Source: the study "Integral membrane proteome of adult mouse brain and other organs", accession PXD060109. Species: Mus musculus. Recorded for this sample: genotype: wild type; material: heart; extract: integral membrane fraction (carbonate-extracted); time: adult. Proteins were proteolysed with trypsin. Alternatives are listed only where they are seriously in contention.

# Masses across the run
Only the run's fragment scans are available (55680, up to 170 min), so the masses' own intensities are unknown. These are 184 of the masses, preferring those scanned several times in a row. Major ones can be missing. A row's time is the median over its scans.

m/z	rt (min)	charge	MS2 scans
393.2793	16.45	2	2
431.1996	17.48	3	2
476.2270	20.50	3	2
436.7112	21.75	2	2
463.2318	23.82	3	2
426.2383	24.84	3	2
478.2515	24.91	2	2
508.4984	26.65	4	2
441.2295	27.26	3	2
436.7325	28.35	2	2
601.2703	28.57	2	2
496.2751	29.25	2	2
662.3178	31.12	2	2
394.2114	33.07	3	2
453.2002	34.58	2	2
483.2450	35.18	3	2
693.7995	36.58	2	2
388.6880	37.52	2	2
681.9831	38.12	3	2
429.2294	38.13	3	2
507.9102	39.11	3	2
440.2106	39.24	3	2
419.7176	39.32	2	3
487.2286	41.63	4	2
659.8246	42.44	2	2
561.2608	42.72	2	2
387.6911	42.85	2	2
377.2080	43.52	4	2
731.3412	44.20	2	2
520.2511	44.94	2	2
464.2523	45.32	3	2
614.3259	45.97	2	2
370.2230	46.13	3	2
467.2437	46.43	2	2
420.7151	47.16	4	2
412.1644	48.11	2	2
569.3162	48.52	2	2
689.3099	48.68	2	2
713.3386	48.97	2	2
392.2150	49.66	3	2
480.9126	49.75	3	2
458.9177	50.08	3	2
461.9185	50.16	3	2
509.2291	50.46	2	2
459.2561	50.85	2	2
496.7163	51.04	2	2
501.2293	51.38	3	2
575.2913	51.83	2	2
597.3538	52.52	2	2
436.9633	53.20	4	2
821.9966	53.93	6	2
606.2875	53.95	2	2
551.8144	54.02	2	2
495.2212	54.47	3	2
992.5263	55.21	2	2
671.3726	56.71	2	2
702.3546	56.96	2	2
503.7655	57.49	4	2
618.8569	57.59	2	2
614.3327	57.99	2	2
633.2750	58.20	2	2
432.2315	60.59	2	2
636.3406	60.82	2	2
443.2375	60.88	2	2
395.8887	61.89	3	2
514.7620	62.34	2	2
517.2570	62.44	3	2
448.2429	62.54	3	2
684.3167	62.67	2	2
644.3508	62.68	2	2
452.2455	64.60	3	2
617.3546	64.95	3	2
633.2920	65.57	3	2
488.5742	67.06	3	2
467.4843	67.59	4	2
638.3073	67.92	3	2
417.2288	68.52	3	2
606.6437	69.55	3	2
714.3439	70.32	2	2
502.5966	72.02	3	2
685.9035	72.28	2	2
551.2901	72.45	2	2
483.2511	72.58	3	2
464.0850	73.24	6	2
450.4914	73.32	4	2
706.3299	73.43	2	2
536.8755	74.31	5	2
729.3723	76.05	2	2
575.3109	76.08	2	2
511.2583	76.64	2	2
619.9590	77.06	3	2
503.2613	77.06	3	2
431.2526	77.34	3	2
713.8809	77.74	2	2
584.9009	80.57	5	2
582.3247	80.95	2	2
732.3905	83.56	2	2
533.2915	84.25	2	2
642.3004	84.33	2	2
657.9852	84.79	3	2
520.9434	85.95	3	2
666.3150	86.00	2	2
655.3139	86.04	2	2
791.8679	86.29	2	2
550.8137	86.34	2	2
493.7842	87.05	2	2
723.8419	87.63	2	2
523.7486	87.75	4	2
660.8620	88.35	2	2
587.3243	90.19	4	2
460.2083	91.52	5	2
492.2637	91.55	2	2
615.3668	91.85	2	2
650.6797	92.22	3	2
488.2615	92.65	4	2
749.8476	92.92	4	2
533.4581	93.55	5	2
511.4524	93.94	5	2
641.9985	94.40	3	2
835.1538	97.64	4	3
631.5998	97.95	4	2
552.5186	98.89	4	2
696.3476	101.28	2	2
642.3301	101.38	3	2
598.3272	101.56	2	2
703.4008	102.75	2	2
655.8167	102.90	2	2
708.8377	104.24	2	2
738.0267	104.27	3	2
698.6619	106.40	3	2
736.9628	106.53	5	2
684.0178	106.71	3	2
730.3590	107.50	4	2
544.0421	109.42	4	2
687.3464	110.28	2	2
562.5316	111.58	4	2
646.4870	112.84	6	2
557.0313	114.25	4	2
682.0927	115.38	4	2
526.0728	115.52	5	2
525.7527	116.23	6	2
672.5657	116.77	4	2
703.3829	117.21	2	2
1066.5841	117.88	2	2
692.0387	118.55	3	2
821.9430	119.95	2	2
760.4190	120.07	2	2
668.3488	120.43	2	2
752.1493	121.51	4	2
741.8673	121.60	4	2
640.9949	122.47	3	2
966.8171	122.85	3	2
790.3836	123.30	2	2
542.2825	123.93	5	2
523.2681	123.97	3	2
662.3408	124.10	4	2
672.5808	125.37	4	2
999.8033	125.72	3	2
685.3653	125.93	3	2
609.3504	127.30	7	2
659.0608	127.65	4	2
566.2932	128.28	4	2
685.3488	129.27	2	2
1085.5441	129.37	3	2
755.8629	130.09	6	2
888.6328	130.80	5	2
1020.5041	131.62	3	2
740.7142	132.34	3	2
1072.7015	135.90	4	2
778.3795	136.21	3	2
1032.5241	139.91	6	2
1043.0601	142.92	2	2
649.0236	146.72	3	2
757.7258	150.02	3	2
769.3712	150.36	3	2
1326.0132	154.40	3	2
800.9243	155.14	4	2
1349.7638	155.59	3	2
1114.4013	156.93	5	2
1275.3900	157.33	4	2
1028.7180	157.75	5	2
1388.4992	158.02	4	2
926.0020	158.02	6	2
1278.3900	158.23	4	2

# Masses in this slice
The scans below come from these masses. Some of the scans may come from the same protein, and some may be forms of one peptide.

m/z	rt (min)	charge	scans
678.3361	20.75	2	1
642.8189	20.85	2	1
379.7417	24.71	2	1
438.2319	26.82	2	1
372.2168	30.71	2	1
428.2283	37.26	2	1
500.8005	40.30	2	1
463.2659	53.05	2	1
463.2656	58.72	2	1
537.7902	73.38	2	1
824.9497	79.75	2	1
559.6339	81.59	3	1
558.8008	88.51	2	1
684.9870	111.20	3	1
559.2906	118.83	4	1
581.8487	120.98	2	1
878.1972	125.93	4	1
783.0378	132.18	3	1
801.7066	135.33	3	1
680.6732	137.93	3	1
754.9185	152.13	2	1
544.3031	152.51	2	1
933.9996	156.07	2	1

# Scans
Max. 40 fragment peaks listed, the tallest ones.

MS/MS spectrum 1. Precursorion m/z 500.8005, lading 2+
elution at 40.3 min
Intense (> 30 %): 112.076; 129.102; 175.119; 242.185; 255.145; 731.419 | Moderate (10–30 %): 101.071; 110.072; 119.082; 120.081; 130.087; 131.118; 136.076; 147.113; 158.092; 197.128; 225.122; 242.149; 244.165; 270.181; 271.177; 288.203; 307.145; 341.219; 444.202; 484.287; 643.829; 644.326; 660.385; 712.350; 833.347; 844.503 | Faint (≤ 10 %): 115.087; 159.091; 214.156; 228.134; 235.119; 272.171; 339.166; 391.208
Suggested sequence: K[Formyl]LAYRPPK
Reliability: 0.75
Could also be: [Formyl]-KLAYRPPK [0.15]
Protein: Cytochrome c1, heme protein, mitochondrial (Cyc1, Q9D0M3)
Identified fragments for the first candidate: 147.11: y1 | 244.17: y2 | 731.42: y6 | 844.50: y7 | 270.18: b2 | 341.22: b3 | 660.39: b5 | 130.09: y1-NH3 | 129.10: a1 | 242.19: a2 | 391.21: internal AYR | 136.08: immonium Y

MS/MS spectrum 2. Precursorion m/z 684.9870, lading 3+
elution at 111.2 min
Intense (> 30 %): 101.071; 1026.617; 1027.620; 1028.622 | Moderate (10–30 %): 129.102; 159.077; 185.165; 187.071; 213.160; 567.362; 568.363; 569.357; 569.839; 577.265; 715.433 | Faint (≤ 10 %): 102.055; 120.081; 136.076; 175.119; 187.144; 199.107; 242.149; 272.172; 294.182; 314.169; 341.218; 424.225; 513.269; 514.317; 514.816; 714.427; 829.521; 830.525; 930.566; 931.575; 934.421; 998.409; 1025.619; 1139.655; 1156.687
Suggested sequence: NAES[Formyl]AIEALKEYEPEM[Oxidation]GK
Reliability: 0.25
Could also be: [Formyl]-NAESAIEALKEYEPEM[Oxidation]GK [0.05]
Protein: Sarcoplasmic/endoplasmic reticulum calcium ATPase 3 (Atp2a3, Q64518), if the peptide is right
Identified fragments for the first candidate: 577.27: y5 | 998.41: y8 | 934.42: y16 2+ | 129.10: y1-H2O | 513.27: y5-CH4SO | 102.06: immonium E | 136.08: immonium Y

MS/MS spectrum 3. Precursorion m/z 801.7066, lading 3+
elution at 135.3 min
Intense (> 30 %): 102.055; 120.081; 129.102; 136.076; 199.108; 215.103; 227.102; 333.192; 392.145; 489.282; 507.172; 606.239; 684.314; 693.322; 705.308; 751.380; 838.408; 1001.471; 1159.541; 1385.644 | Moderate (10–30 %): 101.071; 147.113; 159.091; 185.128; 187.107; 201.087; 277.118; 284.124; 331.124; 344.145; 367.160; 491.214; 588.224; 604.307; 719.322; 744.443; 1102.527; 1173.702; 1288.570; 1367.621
Suggested sequence: VDFEDVIAEPEGTYSFDGVWK
Reliability: 0.99
Could also be: none in contention
Protein: Caveolin-3 (Cav3, P51637)
Identified fragments: 147.11: y1 | 333.19: y2 | 489.28: y4 | 604.31: y5 | 751.38: y6 | 838.41: y7 | 1001.47: y8 | 1102.53: y9 | 1159.54: y10 | 1385.64: y12 | 693.32: y12 2+ | 215.10: b2 | 491.21: b4 | 606.24: b5 | 705.31: b6 | 129.10: y1-H2O | 1367.62: y12-H2O | 684.31: y12-H2O 2+ | 588.22: b5-H2O | 187.11: a2 | 185.13: internal IA | 199.11: internal EP-CO | 201.09: internal AE | 227.10: internal EP | 277.12: internal FE | 284.12: internal PEG | 344.15: internal EDV | 392.15: internal DFE | 507.17: internal DFED | 102.06: immonium E | 120.08: immonium F | 136.08: immonium Y | 159.09: immonium W

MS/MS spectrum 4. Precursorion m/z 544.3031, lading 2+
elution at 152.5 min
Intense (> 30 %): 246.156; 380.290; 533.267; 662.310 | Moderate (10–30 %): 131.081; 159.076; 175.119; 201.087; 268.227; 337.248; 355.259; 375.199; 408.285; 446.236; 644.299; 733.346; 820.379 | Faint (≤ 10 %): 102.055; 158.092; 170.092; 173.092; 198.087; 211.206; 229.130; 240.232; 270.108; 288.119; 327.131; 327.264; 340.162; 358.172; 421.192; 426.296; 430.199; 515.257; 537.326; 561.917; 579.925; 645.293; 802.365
Suggested sequence: [Myristoyl]-GSAESAEAR
Reliability: 0.90
Could also be: none in contention
Protein: MICOS complex subunit Mic25 (Chchd6, Q91VN4)
Identified fragments: 175.12: y1 | 246.16: y2 | 375.20: y3 | 446.24: y4 | 533.27: y5 | 662.31: y6 | 733.35: y7 | 820.38: y8 | 268.23: b1 | 355.26: b2 | 426.30: b3 | 158.09: y1-NH3 | 229.13: y2-NH3 | 358.17: y3-NH3 | 515.26: y5-H2O | 644.30: y6-H2O | 802.37: y8-H2O | 337.25: b2-H2O | 408.29: b3-H2O | 537.33: b4-H2O | 240.23: a1 | 327.26: a2 | 131.08: internal SA-CO | 159.08: internal SA | 173.09: internal AE-CO | 201.09: internal AE | 270.11: internal SAE-H2O | 288.12: internal SAE | 102.06: immonium E

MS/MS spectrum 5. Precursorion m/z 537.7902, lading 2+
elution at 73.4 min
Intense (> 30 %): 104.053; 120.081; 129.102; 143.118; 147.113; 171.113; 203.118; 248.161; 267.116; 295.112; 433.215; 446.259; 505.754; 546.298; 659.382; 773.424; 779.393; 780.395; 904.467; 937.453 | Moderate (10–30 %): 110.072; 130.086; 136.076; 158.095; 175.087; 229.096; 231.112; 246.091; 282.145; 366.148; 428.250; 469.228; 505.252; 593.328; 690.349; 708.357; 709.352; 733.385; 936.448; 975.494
Suggested sequence: VAMNILNSGR
Reliability: 0.99
Could also be: none in contention
Protein: Complex I assembly factor ACAD9, mitochondrial (Acad9, Q8JZN5)
Identified fragments: 433.22: y4 | 546.30: y5 | 659.38: y6 | 773.42: y7 | 904.47: y8 | 975.49: y9 | 171.11: b2 | 143.12: a2 | 428.25: internal ILNS | 104.05: immonium M

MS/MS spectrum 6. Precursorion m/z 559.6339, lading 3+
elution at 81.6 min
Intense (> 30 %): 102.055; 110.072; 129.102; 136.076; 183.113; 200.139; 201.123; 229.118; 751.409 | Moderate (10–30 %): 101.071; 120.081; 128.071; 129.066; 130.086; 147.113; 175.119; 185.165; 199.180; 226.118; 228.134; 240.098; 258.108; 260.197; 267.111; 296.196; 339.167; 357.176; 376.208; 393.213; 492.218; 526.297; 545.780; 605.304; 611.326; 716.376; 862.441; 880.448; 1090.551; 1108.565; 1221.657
Suggested sequence: VEQVLS[Formyl]LEPQHELK
Reliability: 0.90
Could also be: none in contention
Protein: Vesicle-associated membrane protein-associated protein B (Vapb, Q9QY76)
Identified fragments: 147.11: y1 | 260.20: y2 | 526.30: y4 | 751.41: y6 | 376.21: y6 2+ | 880.45: y7 | 1108.57: y9 | 611.33: y10 2+ | 229.12: b2 | 357.18: b3 | 129.10: y1-H2O | 130.09: y1-NH3 | 862.44: y7-H2O | 1090.55: y9-H2O | 545.78: y9-H2O 2+ | 716.38: y12-NH3 2+ | 339.17: b3-H2O | 201.12: a2 | 200.14: internal QV-CO | 226.12: internal PQ | 228.13: internal QV | 240.10: internal EQ-H2O | 258.11: internal EQ | 267.11: internal HE | 492.22: internal EPQH | 605.30: internal PQHEL | 101.07: immonium Q | 102.06: immonium E | 110.07: immonium H

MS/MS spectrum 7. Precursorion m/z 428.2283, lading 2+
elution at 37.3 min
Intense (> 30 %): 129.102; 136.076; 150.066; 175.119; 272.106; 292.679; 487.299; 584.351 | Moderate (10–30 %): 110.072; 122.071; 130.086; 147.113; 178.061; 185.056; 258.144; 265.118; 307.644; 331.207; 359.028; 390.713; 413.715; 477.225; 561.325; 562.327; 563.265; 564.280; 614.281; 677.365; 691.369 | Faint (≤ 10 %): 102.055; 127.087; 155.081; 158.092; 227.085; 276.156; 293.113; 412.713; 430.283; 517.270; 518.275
Suggested sequence: no confident match

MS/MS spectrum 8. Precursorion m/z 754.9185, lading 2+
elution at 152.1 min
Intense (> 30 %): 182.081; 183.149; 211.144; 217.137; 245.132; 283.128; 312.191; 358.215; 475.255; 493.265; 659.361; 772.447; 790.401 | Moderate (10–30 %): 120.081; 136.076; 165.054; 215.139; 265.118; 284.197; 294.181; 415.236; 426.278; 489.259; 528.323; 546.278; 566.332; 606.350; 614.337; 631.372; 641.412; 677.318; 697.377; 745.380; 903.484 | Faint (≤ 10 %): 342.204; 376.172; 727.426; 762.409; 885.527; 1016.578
Suggested sequence: MLLMMGLLLPLTY
Reliability: 0.99
Could also be: none in contention
Protein: Cytochrome c1, heme protein, mitochondrial (Cyc1, Q9D0M3)
Identified fragments: 182.08: y1 | 283.13: y2 | 493.27: y4 | 606.35: y5 | 245.13: b2 | 358.22: b3 | 489.26: b4 | 677.32: b6 | 790.40: b7 | 903.48: b8 | 1016.58: b9 | 265.12: y2-H2O | 475.26: y4-H2O | 217.14: a2 | 762.41: a7 | 183.15: internal LP-CO | 211.14: internal LP | 215.14: internal LT | 284.20: internal GLL | 294.18: internal PLT-H2O | 312.19: internal PLT | 376.17: internal LMM | 415.24: internal MGLL | 136.08: immonium Y

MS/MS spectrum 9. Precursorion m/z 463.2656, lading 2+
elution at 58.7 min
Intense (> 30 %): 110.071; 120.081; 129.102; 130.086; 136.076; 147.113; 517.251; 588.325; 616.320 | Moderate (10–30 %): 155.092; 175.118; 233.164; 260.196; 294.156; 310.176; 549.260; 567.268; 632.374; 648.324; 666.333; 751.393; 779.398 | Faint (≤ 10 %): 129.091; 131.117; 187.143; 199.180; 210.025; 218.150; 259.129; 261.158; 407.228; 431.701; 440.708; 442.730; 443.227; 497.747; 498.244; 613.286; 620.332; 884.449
Suggested sequence: [Formyl]-HKWSVLK
Reliability: 0.70
Could also be: HK[Formyl]WSVLK [0.15]
Protein: Cytochrome c1, heme protein, mitochondrial (Cyc1, Q9D0M3)
Identified fragments for the first candidate: 147.11: y1 | 260.20: y2 | 632.37: y5 | 294.16: b2 | 567.27: b4 | 666.33: b5 | 129.10: y1-H2O | 130.09: y1-NH3 | 549.26: b4-H2O | 648.32: b5-H2O | 110.07: immonium H

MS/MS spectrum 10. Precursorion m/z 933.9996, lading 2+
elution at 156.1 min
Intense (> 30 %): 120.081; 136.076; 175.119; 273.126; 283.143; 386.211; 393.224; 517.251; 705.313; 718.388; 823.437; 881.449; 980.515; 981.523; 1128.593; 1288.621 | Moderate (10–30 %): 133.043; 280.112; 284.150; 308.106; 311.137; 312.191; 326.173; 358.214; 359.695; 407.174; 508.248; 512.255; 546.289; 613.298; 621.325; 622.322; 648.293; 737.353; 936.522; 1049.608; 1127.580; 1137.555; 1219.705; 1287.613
Suggested sequence: [Formyl]-MLLMMGLLLPLTYAMK
Reliability: 0.90
Could also be: none in contention
Protein: Cytochrome c1, heme protein, mitochondrial (Cyc1, Q9D0M3)
Identified fragments: 512.26: y4 | 613.30: y5 | 823.44: y7 | 936.52: y8 | 1049.61: y9 | 1219.71: y11 | 273.13: b2 | 386.21: b3 | 517.25: b4 | 648.29: b5 | 705.31: b6 | 358.21: a3 | 312.19: internal PLT | 546.29: internal PLTYA | 136.08: immonium Y

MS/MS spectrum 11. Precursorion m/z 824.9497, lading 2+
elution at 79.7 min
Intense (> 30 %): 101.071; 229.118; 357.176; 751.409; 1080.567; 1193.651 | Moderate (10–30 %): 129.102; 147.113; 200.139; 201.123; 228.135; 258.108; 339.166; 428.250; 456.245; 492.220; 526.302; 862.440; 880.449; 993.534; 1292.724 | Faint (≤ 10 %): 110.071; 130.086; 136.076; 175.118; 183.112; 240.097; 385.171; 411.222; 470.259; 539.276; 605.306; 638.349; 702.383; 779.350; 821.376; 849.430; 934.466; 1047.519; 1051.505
Relative to scan 6, the neutral mass is about 28.00 Da lighter. Recurring here: scan 6's b2, b3, y1, y4, y6 and y7. Moved by the same mass: that scan's y9 to 1080.57.
Suggested sequence: VEQVLSLEPQHELK
Reliability: 0.99
Could also be: none in contention
Protein: Vesicle-associated membrane protein-associated protein B (Vapb, Q9QY76)
Identified fragments: 147.11: y1 | 526.30: y4 | 751.41: y6 | 880.45: y7 | 993.53: y8 | 1080.57: y9 | 1193.65: y10 | 1292.72: y11 | 229.12: b2 | 357.18: b3 | 456.25: b4 | 129.10: y1-H2O | 130.09: y1-NH3 | 862.44: y7-H2O | 702.38: y12-NH3 2+ | 339.17: b3-H2O | 638.35: b6-H2O | 201.12: a2 | 428.25: a4 | 200.14: internal QV-CO | 228.14: internal QV | 240.10: internal EQ-H2O | 258.11: internal EQ | 470.26: internal EQVL | 492.22: internal EPQH | 605.31: internal PQHEL | 101.07: immonium Q | 110.07: immonium H

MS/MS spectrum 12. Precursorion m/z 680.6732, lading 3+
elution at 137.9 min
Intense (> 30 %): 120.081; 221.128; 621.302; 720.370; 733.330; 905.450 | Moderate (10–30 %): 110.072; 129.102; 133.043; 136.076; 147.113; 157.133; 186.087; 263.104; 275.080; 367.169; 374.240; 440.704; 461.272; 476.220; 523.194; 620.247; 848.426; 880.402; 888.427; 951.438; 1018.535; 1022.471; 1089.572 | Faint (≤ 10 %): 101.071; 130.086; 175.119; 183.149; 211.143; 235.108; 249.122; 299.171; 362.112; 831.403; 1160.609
Suggested sequence: TFC[Carbamidomethyl]NPLFAALGQVC[Carbamidomethyl]SNIK
Reliability: 0.99
Could also be: none in contention
Protein: Caveolin-3 (Cav3, P51637)
Identified fragments: 147.11: y1 | 374.24: y3 | 461.27: y4 | 621.30: y5 | 720.37: y6 | 848.43: y7 | 905.45: y8 | 1018.54: y9 | 1089.57: y10 | 1160.61: y11 | 249.12: b2 | 523.19: b4 | 620.25: b5 | 733.33: b6 | 880.40: b7 | 951.44: b8 | 1022.47: b9 | 129.10: y1-H2O | 130.09: y1-NH3 | 831.40: y7-NH3 | 888.43: y8-NH3 | 221.13: a2 | 183.15: internal PL-CO | 186.09: internal GQ | 211.14: internal PL | 275.08: internal C[Carbamidomethyl]N | 299.17: internal LGQ | 362.11: internal C[Carbamidomethyl]SN | 101.07: immonium Q | 120.08: immonium F | 133.04: immonium C(cam)

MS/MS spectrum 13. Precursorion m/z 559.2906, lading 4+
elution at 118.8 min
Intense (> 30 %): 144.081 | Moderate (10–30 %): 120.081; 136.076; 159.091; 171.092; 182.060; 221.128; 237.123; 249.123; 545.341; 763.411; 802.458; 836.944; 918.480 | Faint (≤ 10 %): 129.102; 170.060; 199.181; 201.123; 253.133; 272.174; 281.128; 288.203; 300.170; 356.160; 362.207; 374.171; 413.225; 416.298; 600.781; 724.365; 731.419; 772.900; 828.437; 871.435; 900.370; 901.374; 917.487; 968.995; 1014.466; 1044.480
Suggested sequence: no reliable match

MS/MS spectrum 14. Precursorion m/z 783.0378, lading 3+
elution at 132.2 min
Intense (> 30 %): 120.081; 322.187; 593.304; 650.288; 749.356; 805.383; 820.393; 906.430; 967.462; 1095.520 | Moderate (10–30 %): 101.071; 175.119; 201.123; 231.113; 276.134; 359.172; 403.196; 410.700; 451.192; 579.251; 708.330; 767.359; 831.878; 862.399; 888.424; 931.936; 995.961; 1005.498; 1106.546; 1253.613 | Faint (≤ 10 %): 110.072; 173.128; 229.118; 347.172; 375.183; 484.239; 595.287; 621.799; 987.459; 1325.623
Suggested sequence: DLQQSIEAASDEEDLRWWR
Reliability: 0.90
Could also be: none in contention
Protein: Protein kinase C and casein kinase II substrate protein 3 (Pacsin3, Q99JB8)
Identified fragments: 175.12: y1 | 595.29: y8 2+ | 767.36: y12 2+ | 831.88: y13 2+ | 888.42: y14 2+ | 931.94: y15 2+ | 995.96: y16 2+ | 229.12: b2 | 987.46: y16-NH3 2+ | 201.12: a2 | 101.07: immonium Q

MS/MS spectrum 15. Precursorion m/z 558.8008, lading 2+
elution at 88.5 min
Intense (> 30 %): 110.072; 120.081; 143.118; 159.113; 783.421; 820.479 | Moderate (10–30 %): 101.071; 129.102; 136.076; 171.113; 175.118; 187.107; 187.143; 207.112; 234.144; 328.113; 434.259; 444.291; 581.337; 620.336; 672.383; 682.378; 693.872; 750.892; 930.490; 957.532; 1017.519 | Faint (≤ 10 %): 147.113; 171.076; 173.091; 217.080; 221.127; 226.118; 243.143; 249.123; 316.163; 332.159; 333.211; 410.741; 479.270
Suggested sequence: VSFTTFTVSK
Reliability: 0.99
Could also be: none in contention
Protein: Caveolin-3 (Cav3, P51637)
Identified fragments: 147.11: y1 | 234.14: y2 | 333.21: y3 | 434.26: y4 | 581.34: y5 | 682.38: y6 | 783.42: y7 | 930.49: y8 | 1017.52: y9 | 187.11: b2 | 129.10: y1-H2O | 316.16: b3-H2O | 159.11: a2 | 221.13: internal FT-CO | 249.12: internal FT | 120.08: immonium F

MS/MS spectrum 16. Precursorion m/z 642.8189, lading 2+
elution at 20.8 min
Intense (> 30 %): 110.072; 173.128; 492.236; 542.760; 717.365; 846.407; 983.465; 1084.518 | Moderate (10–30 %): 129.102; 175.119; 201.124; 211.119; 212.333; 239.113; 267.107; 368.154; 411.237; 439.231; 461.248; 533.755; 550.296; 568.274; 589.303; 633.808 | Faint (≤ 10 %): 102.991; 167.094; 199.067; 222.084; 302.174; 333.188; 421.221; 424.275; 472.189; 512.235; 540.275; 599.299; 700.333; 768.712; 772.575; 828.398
Suggested sequence: SLTHEQQQSAR
Reliability: 0.99
Could also be: none in contention
Protein: MICOS complex subunit Mic25 (Chchd6, Q91VN4)
Identified fragments: 175.12: y1 | 333.19: y3 | 461.25: y4 | 589.30: y5 | 717.37: y6 | 846.41: y7 | 983.47: y8 | 492.24: y8 2+ | 1084.52: y9 | 542.76: y9 2+ | 599.30: y10 2+ | 201.12: b2 | 302.17: b3 | 439.23: b4 | 568.27: b5 | 700.33: y6-NH3 | 828.40: y7-H2O | 533.76: y9-H2O 2+ | 421.22: b4-H2O | 173.13: a2 | 411.24: a4 | 540.28: a5 | 633.81: precursor-H2O 2+ | 211.12: internal TH-CO | 239.11: internal TH | 267.11: internal HE | 368.15: internal THE | 110.07: immonium H

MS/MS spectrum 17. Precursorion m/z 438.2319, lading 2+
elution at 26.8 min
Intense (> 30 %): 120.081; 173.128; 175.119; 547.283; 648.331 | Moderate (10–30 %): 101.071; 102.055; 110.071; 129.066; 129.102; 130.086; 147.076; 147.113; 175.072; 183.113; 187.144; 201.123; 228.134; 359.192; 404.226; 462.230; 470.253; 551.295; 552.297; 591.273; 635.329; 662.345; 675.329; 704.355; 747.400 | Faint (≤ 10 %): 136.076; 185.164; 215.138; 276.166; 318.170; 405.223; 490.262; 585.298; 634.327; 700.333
Suggested sequence: GAVTGSVER
Reliability: 0.99
Could also be: none in contention
Protein: Perilipin-2 (Plin2, P43883)
Identified fragments: 175.12: y1 | 490.26: y4 | 547.28: y5 | 648.33: y6 | 747.40: y7 | 129.07: b2 | 228.13: b3 | 101.07: a2 | 102.06: immonium E

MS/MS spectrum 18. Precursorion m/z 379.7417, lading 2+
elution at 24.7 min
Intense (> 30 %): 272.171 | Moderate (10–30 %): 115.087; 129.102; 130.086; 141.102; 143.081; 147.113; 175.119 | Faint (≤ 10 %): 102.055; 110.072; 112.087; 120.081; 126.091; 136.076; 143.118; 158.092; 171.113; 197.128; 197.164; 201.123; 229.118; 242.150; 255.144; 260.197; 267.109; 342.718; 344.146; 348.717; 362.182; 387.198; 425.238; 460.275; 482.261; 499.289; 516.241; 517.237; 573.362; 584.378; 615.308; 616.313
Suggested sequence: KAVEALK
Reliability: 0.25
Could also be: KGIEALK [0.20]; GIKEAIK [0.15]
Identified fragments for the first candidate: 147.11: y1 | 260.20: y2 | 460.28: y4 | 499.29: b5 | 129.10: y1-H2O | 130.09: y1-NH3 | 482.26: b5-NH3 | 102.06: immonium E

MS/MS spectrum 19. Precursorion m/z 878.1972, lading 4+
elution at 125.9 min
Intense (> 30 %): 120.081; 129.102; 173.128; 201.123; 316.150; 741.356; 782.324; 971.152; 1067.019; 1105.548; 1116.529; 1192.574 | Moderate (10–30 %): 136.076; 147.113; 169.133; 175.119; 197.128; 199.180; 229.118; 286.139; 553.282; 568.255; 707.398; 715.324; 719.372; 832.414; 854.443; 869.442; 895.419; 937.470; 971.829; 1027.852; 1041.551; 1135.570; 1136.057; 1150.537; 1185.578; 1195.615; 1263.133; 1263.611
Suggested sequence: TVDLGLTGDLGVVHPSLGDSANKLEENVHYFGR
Reliability: 0.90
Could also be: none in contention
Protein: Complex I assembly factor ACAD9, mitochondrial (Acad9, Q8JZN5)
Identified fragments: 175.12: y1 | 1150.54: y9 | 1263.61: y10 | 832.41: y14 2+ | 1067.02: y19 2+ | 1263.13: y23 2+ | 937.47: y26 3+ | 971.15: y27 3+ | 1027.85: y29 3+ | 201.12: b2 | 316.15: b3 | 173.13: a2 | 229.12: internal DL | 286.14: internal DLG | 120.08: immonium F | 136.08: immonium Y

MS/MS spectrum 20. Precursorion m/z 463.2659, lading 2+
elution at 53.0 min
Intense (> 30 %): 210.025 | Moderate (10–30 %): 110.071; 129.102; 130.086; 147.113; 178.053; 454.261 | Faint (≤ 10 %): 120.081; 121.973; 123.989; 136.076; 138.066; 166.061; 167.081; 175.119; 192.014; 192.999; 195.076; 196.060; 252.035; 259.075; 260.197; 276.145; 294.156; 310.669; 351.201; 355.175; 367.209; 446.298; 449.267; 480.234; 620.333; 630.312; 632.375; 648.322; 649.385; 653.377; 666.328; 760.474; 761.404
Suggested sequence: [Formyl]-HKWSVLK
Reliability: 0.90
Could also be: none in contention
Protein: Cytochrome c1, heme protein, mitochondrial (Cyc1, Q9D0M3)
Identified fragments: 147.11: y1 | 260.20: y2 | 446.30: y4 | 632.38: y5 | 760.47: y6 | 166.06: b1 | 294.16: b2 | 480.23: b3 | 129.10: y1-H2O | 130.09: y1-NH3 | 276.15: b2-H2O | 648.32: b5-H2O | 761.40: b6-H2O | 138.07: a1 | 454.26: precursor-H2O 2+ | 110.07: immonium H

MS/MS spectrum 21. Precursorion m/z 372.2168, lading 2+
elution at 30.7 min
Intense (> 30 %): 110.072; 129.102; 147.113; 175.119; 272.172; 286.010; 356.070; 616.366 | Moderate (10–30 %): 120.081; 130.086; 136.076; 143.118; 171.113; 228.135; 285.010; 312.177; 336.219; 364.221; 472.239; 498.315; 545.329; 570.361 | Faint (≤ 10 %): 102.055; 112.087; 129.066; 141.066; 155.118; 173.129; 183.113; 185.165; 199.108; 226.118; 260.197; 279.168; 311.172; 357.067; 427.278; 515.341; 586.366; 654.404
Suggested sequence: unassigned

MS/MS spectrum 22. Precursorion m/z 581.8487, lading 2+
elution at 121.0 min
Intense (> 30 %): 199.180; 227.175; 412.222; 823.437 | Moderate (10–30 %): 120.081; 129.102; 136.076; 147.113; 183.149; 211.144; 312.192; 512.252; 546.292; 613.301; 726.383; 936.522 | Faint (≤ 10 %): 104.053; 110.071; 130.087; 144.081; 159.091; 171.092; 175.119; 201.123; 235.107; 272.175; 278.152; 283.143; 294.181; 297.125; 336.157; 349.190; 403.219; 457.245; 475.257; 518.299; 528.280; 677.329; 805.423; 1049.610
Relative to scan 10, this peptide measures about 704.30 Da lighter. Recurring here: scan 10's y4, y5, y7, y8 and y9.
Suggested sequence: LLLPLTYAMK
Reliability: 0.99
Could also be: none in contention
Protein: Cytochrome c1, heme protein, mitochondrial (Cyc1, Q9D0M3)
Identified fragments: 147.11: y1 | 278.15: y2 | 349.19: y3 | 512.25: y4 | 613.30: y5 | 726.38: y6 | 823.44: y7 | 412.22: y7 2+ | 936.52: y8 | 1049.61: y9 | 227.18: b2 | 129.10: y1-H2O | 130.09: y1-NH3 | 805.42: y7-H2O | 403.22: y7-H2O 2+ | 199.18: a2 | 183.15: internal LP-CO | 211.14: internal LP | 235.11: internal YA | 294.18: internal PLT-H2O | 312.19: internal PLT | 336.16: internal TYA | 475.26: internal PLTY | 546.29: internal PLTYA | 677.33: internal PLTYAM | 104.05: immonium M | 136.08: immonium Y

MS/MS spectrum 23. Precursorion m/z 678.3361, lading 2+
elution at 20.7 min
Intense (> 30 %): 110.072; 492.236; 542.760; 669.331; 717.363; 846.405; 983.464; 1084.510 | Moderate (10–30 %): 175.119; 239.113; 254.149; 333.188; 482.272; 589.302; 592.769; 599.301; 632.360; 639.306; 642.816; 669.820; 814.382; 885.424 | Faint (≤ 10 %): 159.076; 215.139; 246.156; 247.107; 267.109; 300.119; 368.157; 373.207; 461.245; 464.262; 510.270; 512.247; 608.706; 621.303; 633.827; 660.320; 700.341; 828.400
Against scan 16, the neutral mass is about 71.03 Da heavier. The peaks in common include that scan's y5, y6, y7, y8, y8 2+, y9, y9 2+ and y10 2+. Moved by the same mass: that scan's b3 to 373.21 (b4 here), b4 to 510.27 (b5 here), b5 to 639.31 (b6 here).
Suggested sequence: ASLTHEQQQSAR
Reliability: 0.99
Could also be: none in contention
Protein: MICOS complex subunit Mic25 (Chchd6, Q91VN4)
Identified fragments: 175.12: y1 | 246.16: y2 | 333.19: y3 | 461.25: y4 | 589.30: y5 | 717.36: y6 | 846.41: y7 | 983.46: y8 | 492.24: y8 2+ | 1084.51: y9 | 542.76: y9 2+ | 599.30: y10 2+ | 642.82: y11 2+ | 159.08: b2 | 373.21: b4 | 510.27: b5 | 639.31: b6 | 512.25: b9 2+ | 700.34: y6-NH3 | 828.40: y7-H2O | 254.15: b3-H2O | 621.30: b6-H2O | 482.27: a5 | 669.33: precursor-H2O 2+ | 669.82: precursor-NH3 2+ | 215.14: internal LT | 239.11: internal TH | 267.11: internal HE | 368.16: internal THE | 110.07: immonium H

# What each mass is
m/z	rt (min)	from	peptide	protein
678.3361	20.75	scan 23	ASLTHEQQQSAR	Chchd6
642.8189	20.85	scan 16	SLTHEQQQSAR	Chchd6
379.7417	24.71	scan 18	KAVEALK (only a guess)	-
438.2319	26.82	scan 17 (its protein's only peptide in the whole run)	GAVTGSVER	Plin2 (rests on one peptide)
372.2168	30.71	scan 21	unknown	-
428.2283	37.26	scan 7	unknown	-
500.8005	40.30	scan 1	K[Formyl]LAYRPPK (site uncertain)	Cyc1
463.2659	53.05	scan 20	[Formyl]-HKWSVLK	Cyc1
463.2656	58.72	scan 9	[Formyl]-HKWSVLK (site uncertain)	Cyc1
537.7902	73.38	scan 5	VAMNILNSGR	Acad9
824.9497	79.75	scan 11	VEQVLSLEPQHELK	Vapb
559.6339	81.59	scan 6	VEQVLS[Formyl]LEPQHELK	Vapb
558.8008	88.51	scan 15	VSFTTFTVSK	Cav3
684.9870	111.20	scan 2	NAES[Formyl]AIEALKEYEPEM[Oxidation]GK (only a guess)	Atp2a3, if the peptide is right
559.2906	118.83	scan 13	unknown	-
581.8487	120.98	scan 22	LLLPLTYAMK	Cyc1
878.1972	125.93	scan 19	TVDLGLTGDLGVVHPSLGDSANKLEENVHYFGR	Acad9
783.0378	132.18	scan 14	DLQQSIEAASDEEDLRWWR	Pacsin3
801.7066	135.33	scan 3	VDFEDVIAEPEGTYSFDGVWK	Cav3
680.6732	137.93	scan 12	TFC[Carbamidomethyl]NPLFAALGQVC[Carbamidomethyl]SNIK	Cav3
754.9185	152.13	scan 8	MLLMMGLLLPLTY	Cyc1
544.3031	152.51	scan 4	[Myristoyl]-GSAESAEAR	Chchd6
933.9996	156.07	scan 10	[Formyl]-MLLMMGLLLPLTYAMK	Cyc1

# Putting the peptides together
- Scans 1, 8, 9, 10, 20 and 22: 5 peptides of Cytochrome c1, heme protein, mitochondrial (Cyc1, Q9D0M3). These scans cover residues 292-307, 309-315 and 318-325 of its 325 residues.
- Scans 3, 12 and 15: 3 peptides of Caveolin-3 (Cav3, P51637). These scans cover residues 39-69 and 127-144 of its 151 residues.
- Scans 4, 16 and 23: 3 peptides of MICOS complex subunit Mic25 (Chchd6, Q91VN4). These scans cover residues 2-10 and 163-174 of its 273 residues.
- Scans 5 and 19: 2 peptides of Complex I assembly factor ACAD9, mitochondrial (Acad9, Q8JZN5). These scans cover residues 299-308 and 482-514 of its 625 residues.